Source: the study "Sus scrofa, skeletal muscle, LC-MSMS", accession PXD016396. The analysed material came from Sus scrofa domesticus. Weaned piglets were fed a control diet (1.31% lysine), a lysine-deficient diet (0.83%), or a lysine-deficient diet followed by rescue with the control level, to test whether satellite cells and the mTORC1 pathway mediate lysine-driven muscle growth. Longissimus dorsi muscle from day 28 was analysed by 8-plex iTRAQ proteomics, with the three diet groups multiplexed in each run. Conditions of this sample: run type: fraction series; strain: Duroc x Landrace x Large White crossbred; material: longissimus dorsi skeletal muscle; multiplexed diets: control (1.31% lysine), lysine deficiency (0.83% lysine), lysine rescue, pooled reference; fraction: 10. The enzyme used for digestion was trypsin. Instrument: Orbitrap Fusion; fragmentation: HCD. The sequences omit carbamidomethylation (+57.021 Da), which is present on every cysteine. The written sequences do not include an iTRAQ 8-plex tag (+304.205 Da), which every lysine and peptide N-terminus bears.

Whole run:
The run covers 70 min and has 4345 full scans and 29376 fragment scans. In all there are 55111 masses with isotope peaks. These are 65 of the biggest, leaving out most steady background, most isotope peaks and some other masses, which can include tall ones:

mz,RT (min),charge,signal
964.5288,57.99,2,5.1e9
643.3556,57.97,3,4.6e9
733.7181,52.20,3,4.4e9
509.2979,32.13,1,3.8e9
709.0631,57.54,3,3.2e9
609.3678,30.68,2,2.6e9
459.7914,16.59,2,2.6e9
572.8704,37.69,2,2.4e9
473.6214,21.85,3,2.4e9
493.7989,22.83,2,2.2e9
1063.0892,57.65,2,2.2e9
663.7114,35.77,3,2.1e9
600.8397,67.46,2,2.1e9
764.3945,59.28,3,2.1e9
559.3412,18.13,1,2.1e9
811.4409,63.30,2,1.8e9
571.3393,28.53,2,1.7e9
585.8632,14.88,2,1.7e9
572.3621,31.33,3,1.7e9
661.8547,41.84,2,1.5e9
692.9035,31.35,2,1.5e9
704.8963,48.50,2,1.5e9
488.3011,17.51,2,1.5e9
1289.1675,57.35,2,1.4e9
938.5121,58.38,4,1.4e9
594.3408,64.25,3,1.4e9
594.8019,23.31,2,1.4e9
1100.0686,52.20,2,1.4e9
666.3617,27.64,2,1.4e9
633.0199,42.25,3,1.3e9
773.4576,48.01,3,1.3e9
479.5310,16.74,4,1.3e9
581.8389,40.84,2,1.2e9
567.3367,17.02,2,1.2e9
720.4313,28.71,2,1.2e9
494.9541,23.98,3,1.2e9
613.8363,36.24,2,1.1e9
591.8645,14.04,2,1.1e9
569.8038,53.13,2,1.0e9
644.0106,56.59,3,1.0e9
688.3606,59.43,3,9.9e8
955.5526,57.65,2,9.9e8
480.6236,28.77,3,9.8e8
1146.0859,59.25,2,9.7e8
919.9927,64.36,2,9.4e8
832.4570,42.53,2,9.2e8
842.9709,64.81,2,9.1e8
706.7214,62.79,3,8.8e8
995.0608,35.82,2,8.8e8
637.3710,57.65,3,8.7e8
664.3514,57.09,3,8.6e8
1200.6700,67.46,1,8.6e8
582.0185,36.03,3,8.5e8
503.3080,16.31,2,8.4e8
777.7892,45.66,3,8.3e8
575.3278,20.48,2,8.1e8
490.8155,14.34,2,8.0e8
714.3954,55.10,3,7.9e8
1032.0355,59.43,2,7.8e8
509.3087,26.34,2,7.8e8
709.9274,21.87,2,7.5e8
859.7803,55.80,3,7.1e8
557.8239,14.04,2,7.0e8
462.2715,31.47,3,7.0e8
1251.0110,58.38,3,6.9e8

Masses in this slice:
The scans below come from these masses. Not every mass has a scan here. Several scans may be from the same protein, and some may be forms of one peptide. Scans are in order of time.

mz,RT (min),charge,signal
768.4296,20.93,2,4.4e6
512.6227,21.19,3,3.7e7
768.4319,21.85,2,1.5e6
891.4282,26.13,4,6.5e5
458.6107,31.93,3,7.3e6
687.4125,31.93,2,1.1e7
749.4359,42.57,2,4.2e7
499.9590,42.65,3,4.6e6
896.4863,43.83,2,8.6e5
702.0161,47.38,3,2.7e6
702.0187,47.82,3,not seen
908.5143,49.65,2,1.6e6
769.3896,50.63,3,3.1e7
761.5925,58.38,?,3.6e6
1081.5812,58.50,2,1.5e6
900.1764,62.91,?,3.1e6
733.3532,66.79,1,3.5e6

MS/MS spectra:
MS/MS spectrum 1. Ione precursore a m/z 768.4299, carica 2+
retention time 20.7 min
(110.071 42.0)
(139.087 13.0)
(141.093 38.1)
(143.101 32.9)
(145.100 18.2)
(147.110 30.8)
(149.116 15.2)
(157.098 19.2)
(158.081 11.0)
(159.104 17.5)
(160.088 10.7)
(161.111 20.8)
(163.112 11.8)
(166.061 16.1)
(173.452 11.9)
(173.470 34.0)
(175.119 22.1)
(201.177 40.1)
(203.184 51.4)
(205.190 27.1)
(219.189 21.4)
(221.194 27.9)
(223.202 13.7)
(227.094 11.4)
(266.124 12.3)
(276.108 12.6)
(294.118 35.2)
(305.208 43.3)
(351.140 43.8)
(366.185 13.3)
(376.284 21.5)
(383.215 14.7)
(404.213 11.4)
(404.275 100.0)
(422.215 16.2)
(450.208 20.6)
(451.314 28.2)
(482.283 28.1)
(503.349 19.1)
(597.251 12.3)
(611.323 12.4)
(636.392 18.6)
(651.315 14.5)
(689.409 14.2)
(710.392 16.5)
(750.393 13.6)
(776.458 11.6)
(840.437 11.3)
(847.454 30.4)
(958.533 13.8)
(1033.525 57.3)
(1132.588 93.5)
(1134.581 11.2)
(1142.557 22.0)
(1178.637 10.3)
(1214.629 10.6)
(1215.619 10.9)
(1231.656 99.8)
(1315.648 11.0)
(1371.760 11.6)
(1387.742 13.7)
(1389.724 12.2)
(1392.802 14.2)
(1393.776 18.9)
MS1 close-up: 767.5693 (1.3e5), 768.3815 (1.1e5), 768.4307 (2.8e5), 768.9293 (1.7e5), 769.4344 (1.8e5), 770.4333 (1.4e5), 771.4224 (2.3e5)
Ions assigned: {"175.12": "y1 +R", "383.22": "y3 +HA", "482.28": "y4 +V", "611.32": "y5 +E", "710.39": "y6 +V", "847.45": "y7 +H", "1033.53": "y9 +GE", "1132.59": "y10 +V", "404.28": "b1 +V", "503.35": "b2 +V", "689.41": "b4 +GE", "366.19": "y3-17", "376.28": "a1", "110.07": "immonium H"}
Proposed sequence: VVGEHVEVHAR
Posterior probability: 0.99
Source protein: Heat shock protein beta-6 (HSPB6, A0A4X1TIY7)

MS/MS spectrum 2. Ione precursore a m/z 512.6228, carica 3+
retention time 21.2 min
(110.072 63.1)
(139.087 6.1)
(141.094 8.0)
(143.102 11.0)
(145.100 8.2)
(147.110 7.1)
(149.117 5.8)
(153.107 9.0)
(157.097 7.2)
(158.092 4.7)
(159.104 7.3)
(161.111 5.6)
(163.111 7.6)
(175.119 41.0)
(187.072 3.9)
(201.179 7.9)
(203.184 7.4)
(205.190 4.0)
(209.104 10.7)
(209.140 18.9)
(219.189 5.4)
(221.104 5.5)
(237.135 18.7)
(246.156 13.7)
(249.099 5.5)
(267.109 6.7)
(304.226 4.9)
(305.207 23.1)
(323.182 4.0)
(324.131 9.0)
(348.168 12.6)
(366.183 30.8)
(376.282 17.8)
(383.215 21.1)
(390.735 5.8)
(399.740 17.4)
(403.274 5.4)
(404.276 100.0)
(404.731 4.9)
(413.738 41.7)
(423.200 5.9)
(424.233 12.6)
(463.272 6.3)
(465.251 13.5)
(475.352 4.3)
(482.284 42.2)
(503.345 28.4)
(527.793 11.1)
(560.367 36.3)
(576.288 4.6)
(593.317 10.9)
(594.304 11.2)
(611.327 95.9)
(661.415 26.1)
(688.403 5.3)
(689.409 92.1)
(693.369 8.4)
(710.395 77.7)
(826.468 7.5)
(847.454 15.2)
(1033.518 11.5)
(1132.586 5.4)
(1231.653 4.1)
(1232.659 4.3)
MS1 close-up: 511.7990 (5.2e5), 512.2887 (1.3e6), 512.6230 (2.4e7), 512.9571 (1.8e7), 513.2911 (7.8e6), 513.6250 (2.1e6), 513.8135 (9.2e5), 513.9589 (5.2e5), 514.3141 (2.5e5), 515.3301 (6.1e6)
The same neutral mass as scan 1, in a different charge state and at about the same time. Shared peaks include that scan's y1, y3, y4, y5, y6, y7, y9 and y10.
Ions assigned: {"175.12": "y1 +R", "246.16": "y2 +A", "383.22": "y3 +H", "482.28": "y4 +V", "611.33": "y5 +E", "710.40": "y6 +V", "847.45": "y7 +H", "424.23": "y7(2+)", "1033.52": "y9 +GE", "1132.59": "y10 +V", "404.28": "b1 +V", "503.35": "b2 +V", "560.37": "b3 +G", "689.41": "b4 +E", "826.47": "b5 +H", "413.74": "b5(2+)", "463.27": "b6(2+) +V", "527.79": "b7(2+) +E", "158.09": "y1-17", "366.18": "y3-17", "465.25": "y4-17", "593.32": "y5-18", "594.30": "y5-17", "693.37": "y6-17", "404.73": "b5-18(2+)", "376.28": "a1", "475.35": "a2", "661.42": "a4", "157.10": "int(VG)", "187.07": "int(GE)", "209.10": "int(HA)", "209.14": "int(HV-28)", "237.14": "int(HV)", "249.10": "int(EH-18)", "267.11": "int(EH)", "324.13": "int(GEH)", "423.20": "int(VGEH)", "110.07": "immonium H"}
Proposed sequence: VVGEHVEVHAR
Posterior probability: 0.99
Source protein: Heat shock protein beta-6 (HSPB6, A0A4X1TIY7)

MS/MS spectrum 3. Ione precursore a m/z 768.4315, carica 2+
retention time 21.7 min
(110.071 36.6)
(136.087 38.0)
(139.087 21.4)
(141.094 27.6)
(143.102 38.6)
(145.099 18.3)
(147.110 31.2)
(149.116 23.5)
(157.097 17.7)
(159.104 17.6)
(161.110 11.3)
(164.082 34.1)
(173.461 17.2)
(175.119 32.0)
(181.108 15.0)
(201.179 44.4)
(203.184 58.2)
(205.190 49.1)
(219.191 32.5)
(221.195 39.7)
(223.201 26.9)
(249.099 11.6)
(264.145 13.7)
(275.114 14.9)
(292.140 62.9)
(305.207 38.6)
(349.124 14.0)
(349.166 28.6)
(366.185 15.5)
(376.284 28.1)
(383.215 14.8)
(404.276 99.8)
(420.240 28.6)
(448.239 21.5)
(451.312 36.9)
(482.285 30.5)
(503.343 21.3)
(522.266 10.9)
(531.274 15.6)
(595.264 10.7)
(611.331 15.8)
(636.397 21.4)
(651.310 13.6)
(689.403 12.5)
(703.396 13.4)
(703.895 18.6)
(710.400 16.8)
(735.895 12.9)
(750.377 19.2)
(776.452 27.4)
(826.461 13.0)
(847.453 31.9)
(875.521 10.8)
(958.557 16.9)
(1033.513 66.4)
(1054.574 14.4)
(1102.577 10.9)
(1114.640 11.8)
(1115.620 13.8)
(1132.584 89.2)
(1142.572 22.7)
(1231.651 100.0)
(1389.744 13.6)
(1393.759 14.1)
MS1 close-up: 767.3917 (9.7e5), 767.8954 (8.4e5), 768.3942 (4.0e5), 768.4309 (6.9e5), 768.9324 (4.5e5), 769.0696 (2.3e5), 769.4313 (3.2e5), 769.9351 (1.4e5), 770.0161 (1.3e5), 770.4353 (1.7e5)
The same neutral mass as scan 2, in a different charge state. The peaks in common include scan 2's y1, y3, y4, y5, y6, y7, y9 and y10.
Ions assigned: {"175.12": "y1 +R", "383.22": "y3 +HA", "482.29": "y4 +V", "611.33": "y5 +E", "710.40": "y6 +V", "847.45": "y7 +H", "1033.51": "y9 +GE", "1132.58": "y10 +V", "404.28": "b1 +V", "503.34": "b2 +V", "689.40": "b4 +GE", "826.46": "b5 +H", "1054.57": "b7 +VE", "366.19": "y3-17", "376.28": "a1", "110.07": "immonium H"}
Proposed sequence: VVGEHVEVHAR
Posterior probability: 0.99
Source protein: Heat shock protein beta-6 (HSPB6, A0A4X1TIY7)

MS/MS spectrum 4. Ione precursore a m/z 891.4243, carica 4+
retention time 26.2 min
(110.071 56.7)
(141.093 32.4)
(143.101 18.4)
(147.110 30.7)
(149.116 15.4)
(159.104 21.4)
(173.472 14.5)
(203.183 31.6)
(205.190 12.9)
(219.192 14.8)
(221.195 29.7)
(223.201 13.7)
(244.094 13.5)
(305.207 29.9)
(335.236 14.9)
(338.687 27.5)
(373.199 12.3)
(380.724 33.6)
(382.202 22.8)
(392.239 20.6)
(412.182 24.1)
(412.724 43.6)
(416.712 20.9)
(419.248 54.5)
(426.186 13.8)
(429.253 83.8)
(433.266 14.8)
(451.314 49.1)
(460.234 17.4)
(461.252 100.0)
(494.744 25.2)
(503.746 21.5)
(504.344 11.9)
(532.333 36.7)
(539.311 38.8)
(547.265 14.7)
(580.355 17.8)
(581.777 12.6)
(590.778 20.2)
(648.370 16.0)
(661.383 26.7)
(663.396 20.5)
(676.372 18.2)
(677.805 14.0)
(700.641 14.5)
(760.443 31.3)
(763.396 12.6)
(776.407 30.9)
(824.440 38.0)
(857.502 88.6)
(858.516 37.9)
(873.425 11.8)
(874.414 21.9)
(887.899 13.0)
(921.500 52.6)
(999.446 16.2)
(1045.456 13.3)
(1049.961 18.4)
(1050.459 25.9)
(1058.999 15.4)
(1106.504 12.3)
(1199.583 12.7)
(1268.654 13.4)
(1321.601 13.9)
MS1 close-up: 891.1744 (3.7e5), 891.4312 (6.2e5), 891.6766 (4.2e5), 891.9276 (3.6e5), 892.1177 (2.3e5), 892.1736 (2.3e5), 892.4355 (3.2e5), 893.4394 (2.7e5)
Ions assigned: {"451.31": "y1 +K", "580.36": "y2 +E", "824.44": "y4 +PM(+15.99)", "412.72": "y4(2+)", "921.50": "y5 +P", "461.25": "y5(2+)", "392.24": "b1 +S", "539.31": "b2 +F", "676.37": "b3 +H", "338.69": "b3(2+)", "763.40": "b4 +S", "382.20": "b4(2+)", "663.40": "y3-64", "760.44": "y4-64", "380.72": "y4-64(2+)", "429.25": "y5-64(2+)", "373.20": "b4-18(2+)", "416.71": "b5-18(2+)", "460.23": "b6-18(2+)", "503.75": "b7-18(2+)", "547.27": "b8-18(2+)", "590.78": "b9-18(2+)", "677.81": "b11-18(2+)", "999.45": "b18-18(2+)", "1049.96": "b19-18(2+)", "1106.50": "b20-18(2+)", "648.37": "a3", "110.07": "immonium H", "305.21": "tag ion", "1050.46": "b19-18(2+) isotope"}
Proposed sequence: SFHSSSSSSSSSSSSASHTLPAQDPPM(+15.99)EK with an M+1 precursor
Posterior probability: 0.55
Alternative assignments: SFHSSSSSSSSSSSSASHTLPAQDPP(+15.99)MEK with an M+1 precursor (prob. 0.30)
Source protein: Heat shock protein beta-7 (HSPB7, A0A8W4FRH2)

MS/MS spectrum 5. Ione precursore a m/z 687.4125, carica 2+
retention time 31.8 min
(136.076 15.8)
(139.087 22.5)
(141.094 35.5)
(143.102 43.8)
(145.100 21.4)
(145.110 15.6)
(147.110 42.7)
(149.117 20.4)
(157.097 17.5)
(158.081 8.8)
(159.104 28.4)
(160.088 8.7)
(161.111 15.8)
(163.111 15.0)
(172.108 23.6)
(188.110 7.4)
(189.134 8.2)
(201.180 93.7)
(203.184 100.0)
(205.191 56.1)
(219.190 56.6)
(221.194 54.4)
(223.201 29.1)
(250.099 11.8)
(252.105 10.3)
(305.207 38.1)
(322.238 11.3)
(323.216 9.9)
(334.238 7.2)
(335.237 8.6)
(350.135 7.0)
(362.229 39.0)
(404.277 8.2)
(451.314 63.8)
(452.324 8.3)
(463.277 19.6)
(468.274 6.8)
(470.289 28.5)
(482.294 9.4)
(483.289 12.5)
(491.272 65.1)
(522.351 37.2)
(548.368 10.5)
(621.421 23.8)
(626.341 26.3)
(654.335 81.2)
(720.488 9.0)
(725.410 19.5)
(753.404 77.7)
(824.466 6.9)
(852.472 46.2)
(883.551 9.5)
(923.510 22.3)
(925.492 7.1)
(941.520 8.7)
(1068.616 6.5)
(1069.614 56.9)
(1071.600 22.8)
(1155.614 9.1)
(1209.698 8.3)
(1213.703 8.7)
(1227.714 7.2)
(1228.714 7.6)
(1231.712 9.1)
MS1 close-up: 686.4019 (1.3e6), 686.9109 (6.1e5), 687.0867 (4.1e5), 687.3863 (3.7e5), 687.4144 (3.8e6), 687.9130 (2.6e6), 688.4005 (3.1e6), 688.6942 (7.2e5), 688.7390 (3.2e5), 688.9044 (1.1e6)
Ions assigned: {"451.31": "y1 +K", "522.35": "y2 +A", "621.42": "y3 +V", "720.49": "y4 +V", "883.55": "y5 +Y", "362.23": "b1 +G", "491.27": "b2 +E", "654.34": "b3 +Y", "753.40": "b4 +V", "852.47": "b5 +V", "923.51": "b6 +A", "334.24": "a1", "463.28": "a2", "626.34": "a3", "725.41": "a4", "136.08": "immonium Y"}
Proposed sequence: GEYVVAK
Posterior probability: 0.99
Source protein: NADH dehydrogenase [ubiquinone] iron-sulfur protein 7, mitochondrial (A0A8D0VPS8)

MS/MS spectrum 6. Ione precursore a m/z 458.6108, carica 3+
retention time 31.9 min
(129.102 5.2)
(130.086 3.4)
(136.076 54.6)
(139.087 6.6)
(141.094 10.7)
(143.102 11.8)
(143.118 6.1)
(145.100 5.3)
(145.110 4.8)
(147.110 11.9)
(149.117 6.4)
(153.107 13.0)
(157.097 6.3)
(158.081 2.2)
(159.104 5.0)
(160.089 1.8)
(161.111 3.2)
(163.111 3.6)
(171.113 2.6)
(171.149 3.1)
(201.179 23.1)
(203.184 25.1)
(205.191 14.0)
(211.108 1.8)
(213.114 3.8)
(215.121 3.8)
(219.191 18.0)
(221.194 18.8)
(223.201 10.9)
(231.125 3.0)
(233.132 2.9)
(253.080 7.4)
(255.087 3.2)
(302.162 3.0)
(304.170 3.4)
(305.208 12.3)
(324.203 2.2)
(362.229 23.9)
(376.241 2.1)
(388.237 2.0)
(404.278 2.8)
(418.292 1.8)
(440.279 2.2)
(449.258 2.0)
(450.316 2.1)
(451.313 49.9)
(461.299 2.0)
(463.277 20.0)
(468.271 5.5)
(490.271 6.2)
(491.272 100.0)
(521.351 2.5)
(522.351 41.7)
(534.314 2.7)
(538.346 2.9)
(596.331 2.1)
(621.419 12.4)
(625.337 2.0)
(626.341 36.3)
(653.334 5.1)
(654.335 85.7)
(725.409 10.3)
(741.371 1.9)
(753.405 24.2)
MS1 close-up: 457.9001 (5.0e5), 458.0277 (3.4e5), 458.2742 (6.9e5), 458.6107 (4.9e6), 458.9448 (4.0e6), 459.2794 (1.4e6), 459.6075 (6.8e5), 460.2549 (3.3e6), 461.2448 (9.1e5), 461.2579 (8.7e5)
Same neutral mass as scan 5, at another charge and at about the same time. The peaks in common include scan 5's b1, b2, b3, b4, y1, y2 and y3.
Ions assigned: {"451.31": "y1 +K", "522.35": "y2 +A", "621.42": "y3 +V", "362.23": "b1 +G", "491.27": "b2 +E", "654.34": "b3 +Y", "753.41": "b4 +V", "463.28": "a2", "626.34": "a3", "725.41": "a4", "136.08": "immonium Y", "305.21": "tag ion"}
Proposed sequence: GEYVVAK
Posterior probability: 0.99
Source protein: NADH dehydrogenase [ubiquinone] iron-sulfur protein 7, mitochondrial (A0A8D0VPS8)

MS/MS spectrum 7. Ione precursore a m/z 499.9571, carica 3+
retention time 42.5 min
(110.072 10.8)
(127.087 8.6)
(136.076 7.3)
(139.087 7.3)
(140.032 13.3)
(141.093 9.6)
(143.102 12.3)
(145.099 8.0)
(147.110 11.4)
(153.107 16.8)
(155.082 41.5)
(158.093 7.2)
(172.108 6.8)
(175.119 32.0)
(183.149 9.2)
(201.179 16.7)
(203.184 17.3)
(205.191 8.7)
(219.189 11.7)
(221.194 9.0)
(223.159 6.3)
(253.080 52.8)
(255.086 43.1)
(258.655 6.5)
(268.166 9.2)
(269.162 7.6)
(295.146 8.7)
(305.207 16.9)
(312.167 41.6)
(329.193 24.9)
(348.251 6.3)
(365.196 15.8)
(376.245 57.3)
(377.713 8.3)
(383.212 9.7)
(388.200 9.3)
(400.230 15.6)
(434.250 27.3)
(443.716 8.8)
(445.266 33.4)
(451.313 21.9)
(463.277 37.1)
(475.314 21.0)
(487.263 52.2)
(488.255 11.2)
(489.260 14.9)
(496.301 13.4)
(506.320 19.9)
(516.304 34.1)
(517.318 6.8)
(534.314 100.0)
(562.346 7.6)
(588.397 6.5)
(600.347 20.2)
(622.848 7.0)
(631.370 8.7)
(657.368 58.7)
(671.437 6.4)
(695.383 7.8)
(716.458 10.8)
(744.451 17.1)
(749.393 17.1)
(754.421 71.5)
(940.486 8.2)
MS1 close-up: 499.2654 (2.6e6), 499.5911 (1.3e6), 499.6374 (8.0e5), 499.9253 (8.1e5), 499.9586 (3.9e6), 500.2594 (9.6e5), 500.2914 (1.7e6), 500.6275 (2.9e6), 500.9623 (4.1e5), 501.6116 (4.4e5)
Ions assigned: {"175.12": "y1 +R", "329.19": "y3 +PG", "400.23": "y4 +A", "487.26": "y5 +S", "600.35": "y6 +L", "657.37": "y7 +G", "754.42": "y8 +P", "377.71": "y8(2+)", "434.25": "y9(2+) +L", "376.25": "b1 +A", "463.28": "b2 +S", "534.31": "b3 +A", "631.37": "b4 +P", "744.45": "b5 +L", "158.09": "y1-17", "312.17": "y3-17", "445.27": "b2-18", "516.30": "b3-18", "348.25": "a1", "506.32": "a3", "716.46": "a5", "127.09": "int(PG-28)", "155.08": "int(PG)", "268.17": "int(LPG)"}
Proposed sequence: ASAPLPGLSAPGR
Posterior probability: 0.99
Source protein: Heat shock protein beta-6 (HSPB6, A0A4X1TIY7)

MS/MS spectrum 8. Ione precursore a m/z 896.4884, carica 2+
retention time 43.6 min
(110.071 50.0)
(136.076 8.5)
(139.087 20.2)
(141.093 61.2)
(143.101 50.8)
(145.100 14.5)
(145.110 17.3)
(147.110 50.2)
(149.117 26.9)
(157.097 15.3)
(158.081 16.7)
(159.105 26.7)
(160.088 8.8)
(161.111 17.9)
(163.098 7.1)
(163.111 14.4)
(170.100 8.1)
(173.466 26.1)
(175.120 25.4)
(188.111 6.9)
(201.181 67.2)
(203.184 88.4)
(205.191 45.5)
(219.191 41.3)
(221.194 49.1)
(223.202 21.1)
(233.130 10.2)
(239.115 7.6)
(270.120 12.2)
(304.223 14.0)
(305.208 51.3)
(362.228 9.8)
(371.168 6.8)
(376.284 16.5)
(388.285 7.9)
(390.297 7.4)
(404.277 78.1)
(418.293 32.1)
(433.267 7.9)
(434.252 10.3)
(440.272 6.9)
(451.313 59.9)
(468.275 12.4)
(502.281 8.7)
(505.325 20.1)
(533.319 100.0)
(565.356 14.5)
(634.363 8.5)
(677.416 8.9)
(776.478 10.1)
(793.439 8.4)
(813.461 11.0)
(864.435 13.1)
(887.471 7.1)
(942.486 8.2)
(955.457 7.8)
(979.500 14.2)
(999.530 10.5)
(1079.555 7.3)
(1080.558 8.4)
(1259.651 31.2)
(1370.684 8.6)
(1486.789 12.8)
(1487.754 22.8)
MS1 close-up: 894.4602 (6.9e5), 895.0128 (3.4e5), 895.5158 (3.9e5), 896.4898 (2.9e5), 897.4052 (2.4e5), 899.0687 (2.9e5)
Ions assigned: {"451.31": "y1 +K", "565.36": "y2 +N", "813.46": "y4 +TF", "999.53": "y6 +GE", "1259.65": "y8 +PY", "404.28": "b1 +V", "533.32": "b2 +E", "793.44": "b4 +PY", "979.50": "b6 +GE", "1080.56": "b7 +T", "1370.68": "y9-18", "376.28": "a1", "505.33": "a2", "887.47": "p-18(2+)", "136.08": "immonium Y", "305.21": "tag ion"}
Proposed sequence: VEPYGETFNK
Posterior probability: 0.99
Source protein: Apolipoprotein A-IV (APOA4, O46409)

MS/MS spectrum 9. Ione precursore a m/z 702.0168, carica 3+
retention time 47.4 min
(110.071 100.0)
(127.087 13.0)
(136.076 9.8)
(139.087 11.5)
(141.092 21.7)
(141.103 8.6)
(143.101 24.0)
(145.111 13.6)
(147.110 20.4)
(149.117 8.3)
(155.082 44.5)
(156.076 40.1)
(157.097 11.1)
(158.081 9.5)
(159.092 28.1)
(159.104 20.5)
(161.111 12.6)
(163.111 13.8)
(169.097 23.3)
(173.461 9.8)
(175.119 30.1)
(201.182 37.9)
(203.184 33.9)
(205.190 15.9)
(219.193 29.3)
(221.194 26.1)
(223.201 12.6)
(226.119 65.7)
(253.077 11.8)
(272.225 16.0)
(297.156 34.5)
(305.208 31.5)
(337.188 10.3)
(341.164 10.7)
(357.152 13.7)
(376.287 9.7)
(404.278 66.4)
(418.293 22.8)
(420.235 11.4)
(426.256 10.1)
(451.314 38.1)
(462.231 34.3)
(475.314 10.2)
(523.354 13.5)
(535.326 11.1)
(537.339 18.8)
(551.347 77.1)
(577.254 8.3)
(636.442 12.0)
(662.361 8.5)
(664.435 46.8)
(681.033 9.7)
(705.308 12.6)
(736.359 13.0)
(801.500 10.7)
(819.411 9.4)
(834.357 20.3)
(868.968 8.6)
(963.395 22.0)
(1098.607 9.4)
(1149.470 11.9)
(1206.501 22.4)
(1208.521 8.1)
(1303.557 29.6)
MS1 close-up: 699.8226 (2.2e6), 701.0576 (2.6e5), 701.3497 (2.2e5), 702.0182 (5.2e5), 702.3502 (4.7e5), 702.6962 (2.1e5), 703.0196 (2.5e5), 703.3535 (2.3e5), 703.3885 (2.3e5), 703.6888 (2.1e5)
Ions assigned: {"175.12": "y1 +R", "462.23": "y4 +ASE", "577.25": "y5 +D", "705.31": "y6 +Q", "834.36": "y7 +E", "963.40": "y8 +E", "1149.47": "y9 +W", "1206.50": "y10 +G", "1303.56": "y11 +P", "404.28": "b1 +V", "551.35": "b2 +F", "664.44": "b3 +I", "801.50": "b4 +H", "376.29": "a1", "523.35": "a2", "636.44": "a3", "110.07": "immonium H", "159.09": "immonium W"}
Proposed sequence: VFIHPGWEEQDASER
Posterior probability: 0.99
Source protein: Complement C1s subcomponent (Q69DK8)

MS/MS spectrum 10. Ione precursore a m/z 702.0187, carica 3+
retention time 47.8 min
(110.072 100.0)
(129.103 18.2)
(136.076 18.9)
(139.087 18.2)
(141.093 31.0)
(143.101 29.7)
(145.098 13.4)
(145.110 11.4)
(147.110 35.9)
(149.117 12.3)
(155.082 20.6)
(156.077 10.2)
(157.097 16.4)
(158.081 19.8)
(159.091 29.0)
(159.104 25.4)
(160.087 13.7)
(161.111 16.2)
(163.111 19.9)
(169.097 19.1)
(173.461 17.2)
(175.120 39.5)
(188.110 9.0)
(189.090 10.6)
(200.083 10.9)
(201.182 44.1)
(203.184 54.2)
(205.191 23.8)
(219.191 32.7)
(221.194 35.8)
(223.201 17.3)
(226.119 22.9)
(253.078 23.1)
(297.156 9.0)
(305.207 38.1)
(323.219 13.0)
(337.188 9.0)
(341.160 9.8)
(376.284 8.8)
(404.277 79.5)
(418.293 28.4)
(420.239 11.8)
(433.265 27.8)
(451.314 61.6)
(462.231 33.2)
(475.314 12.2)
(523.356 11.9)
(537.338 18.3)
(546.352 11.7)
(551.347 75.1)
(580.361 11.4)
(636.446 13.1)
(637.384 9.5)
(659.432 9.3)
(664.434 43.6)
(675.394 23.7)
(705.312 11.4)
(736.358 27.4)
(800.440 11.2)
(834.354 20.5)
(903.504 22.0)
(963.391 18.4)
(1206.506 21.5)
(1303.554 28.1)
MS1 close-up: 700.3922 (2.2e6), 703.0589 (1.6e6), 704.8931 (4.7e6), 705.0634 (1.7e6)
Same precursor as scan 9 and at about the same time. The peaks in common include scan 9's b3, y1, y4, y6, y7, y8, y10 and y11.
Ions assigned: {"175.12": "y1 +R", "462.23": "y4 +ASE", "705.31": "y6 +QD", "834.35": "y7 +E", "963.39": "y8 +E", "1206.51": "y10 +GW", "1303.55": "y11 +P", "404.28": "b1 +V", "551.35": "b2 +F", "664.43": "b3 +I", "376.28": "a1", "523.36": "a2", "636.45": "a3", "341.16": "int(PGW)", "110.07": "immonium H", "159.09": "immonium W"}
Proposed sequence: VFIHPGWEEQDASER
Posterior probability: 0.99
Source protein: Complement C1s subcomponent (Q69DK8)

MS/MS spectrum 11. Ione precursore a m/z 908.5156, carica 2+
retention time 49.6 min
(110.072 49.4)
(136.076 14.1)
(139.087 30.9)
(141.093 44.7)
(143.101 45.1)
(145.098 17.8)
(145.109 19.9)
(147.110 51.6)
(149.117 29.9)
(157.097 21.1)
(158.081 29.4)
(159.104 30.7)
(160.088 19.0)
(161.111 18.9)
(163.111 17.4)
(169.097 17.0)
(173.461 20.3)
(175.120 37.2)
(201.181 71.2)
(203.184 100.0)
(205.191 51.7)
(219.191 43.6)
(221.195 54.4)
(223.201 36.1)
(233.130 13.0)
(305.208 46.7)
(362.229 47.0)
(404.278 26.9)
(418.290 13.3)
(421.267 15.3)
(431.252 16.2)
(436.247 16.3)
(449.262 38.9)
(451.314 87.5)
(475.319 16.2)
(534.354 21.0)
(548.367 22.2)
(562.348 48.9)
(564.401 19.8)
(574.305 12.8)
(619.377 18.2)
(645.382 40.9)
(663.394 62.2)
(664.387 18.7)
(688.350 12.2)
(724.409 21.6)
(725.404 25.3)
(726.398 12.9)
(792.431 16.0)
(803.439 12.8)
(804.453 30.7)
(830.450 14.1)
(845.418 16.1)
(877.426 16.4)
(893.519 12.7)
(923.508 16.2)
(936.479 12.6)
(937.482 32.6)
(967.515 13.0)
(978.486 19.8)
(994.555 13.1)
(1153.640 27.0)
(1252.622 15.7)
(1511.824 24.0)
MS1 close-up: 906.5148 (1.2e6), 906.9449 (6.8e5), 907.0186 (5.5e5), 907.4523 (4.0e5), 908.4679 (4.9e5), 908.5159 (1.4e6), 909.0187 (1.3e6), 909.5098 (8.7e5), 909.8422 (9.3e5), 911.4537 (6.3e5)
Ions assigned: {"451.31": "y1 +K", "564.40": "y2 +L", "893.52": "y5 +AEE", "1153.64": "y7 +PY", "362.23": "b1 +G", "449.26": "b2 +S", "562.35": "b3 +L", "663.39": "b4 +T", "923.51": "b6 +PY", "994.56": "b7 +A", "1252.62": "b9 +EE", "431.25": "b2-18", "645.38": "b4-18", "421.27": "a2", "534.35": "a3", "136.08": "immonium Y"}
Proposed sequence: GSLTPYAEELK
Posterior probability: 0.99
Source protein: Apolipoprotein A-IV (APOA4, O46409)

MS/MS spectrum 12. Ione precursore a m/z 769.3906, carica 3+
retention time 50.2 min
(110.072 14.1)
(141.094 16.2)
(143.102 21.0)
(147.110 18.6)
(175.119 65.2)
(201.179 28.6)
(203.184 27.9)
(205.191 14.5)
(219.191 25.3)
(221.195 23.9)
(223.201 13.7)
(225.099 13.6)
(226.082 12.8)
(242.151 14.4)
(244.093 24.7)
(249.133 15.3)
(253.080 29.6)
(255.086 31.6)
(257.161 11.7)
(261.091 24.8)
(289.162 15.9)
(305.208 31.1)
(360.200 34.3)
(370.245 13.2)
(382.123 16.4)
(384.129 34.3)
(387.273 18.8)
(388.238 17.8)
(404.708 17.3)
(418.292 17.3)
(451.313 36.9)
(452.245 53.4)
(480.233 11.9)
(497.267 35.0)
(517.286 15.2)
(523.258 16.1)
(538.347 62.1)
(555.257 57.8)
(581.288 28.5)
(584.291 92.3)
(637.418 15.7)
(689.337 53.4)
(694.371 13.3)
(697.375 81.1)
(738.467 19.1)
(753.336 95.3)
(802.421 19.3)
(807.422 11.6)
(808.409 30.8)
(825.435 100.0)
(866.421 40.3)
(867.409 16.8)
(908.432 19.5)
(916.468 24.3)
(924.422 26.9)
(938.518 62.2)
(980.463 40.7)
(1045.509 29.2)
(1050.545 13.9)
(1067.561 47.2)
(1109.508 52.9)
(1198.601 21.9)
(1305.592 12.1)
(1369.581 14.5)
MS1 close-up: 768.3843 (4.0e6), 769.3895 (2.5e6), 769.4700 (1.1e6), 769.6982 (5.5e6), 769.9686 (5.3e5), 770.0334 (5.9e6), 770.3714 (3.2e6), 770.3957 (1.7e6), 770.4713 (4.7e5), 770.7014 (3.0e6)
Ions assigned: none made
Proposed sequence: unknown

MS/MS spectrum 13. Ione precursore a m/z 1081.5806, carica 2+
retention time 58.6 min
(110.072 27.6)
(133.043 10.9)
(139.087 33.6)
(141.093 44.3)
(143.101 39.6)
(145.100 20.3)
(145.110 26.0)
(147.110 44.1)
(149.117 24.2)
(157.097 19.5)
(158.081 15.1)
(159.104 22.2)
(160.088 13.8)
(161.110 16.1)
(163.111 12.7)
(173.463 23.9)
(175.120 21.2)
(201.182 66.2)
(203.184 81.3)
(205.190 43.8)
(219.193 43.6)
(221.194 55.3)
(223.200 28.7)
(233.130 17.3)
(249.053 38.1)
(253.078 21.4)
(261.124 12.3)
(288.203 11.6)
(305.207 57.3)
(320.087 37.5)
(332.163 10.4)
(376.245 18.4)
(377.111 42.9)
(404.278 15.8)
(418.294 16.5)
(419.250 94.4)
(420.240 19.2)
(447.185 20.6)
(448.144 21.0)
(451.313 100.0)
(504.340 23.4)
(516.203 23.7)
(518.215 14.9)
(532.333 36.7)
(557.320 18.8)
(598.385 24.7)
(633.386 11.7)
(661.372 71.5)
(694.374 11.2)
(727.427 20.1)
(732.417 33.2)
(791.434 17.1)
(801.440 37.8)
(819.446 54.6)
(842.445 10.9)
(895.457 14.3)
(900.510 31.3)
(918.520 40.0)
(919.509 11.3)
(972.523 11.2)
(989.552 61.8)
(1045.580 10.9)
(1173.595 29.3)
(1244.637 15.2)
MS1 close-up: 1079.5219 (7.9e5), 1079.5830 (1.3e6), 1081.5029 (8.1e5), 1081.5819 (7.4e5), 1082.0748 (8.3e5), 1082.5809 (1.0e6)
Ions assigned: {"451.31": "y1 +K", "598.39": "y2 +F", "727.43": "y3 +E", "842.45": "y4 +D", "1173.60": "y7 +PYA", "1244.64": "y8 +A", "419.25": "b1 +N", "532.33": "b2 +L", "661.37": "b3 +E", "732.42": "b4 +A", "819.45": "b5 +S", "918.52": "b6 +V", "989.55": "b7 +A", "801.44": "b5-18", "900.51": "b6-18", "972.52": "b7-17", "504.34": "a2", "633.39": "a3", "447.19": "int(PYAD)"}
Proposed sequence: NLEASVAPYADEFK
Posterior probability: 0.99
Source protein: Apolipoprotein A-IV (APOA4, O46409)

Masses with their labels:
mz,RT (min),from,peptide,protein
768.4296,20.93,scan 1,VVGEHVEVHAR,HSPB6
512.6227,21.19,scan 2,VVGEHVEVHAR,HSPB6
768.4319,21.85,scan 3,VVGEHVEVHAR,HSPB6
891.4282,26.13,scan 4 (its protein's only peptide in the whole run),SFHSSSSSSSSSSSSASHTLPAQDPPM(+15.99)EK with an M+1 precursor (site uncertain),HSPB7 (rests on one peptide)
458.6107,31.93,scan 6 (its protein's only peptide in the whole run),GEYVVAK,"NADH dehydrogenase [ubiquinone] iron-sulfur protein 7, mitochondrial (A0A8D0VPS8) (rests on one peptide)"
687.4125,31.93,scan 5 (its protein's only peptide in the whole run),GEYVVAK,"NADH dehydrogenase [ubiquinone] iron-sulfur protein 7, mitochondrial (A0A8D0VPS8) (rests on one peptide)"
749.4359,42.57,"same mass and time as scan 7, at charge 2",ASAPLPGLSAPGR,HSPB6
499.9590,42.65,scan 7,ASAPLPGLSAPGR,HSPB6
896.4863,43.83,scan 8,VEPYGETFNK,APOA4
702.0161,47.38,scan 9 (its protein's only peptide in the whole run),VFIHPGWEEQDASER,Complement C1s subcomponent (Q69DK8) (rests on one peptide)
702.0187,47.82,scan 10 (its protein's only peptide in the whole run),VFIHPGWEEQDASER,Complement C1s subcomponent (Q69DK8) (rests on one peptide)
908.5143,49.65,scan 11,GSLTPYAEELK,APOA4
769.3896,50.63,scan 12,not assigned,-
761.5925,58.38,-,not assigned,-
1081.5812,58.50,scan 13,NLEASVAPYADEFK,APOA4
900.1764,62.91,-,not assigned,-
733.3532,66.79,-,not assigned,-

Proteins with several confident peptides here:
- Scans 1, 2, 3 and 7: 2 peptides of Heat shock protein beta-6 (HSPB6, A0A4X1TIY7). These scans cover residues 15-27 and 92-102 of its 163 residues.
- Scans 8, 11 and 13: 3 peptides of Apolipoprotein A-IV (APOA4, O46409). These scans cover residues 174-187, 199-209 and 307-316 of its 382 residues.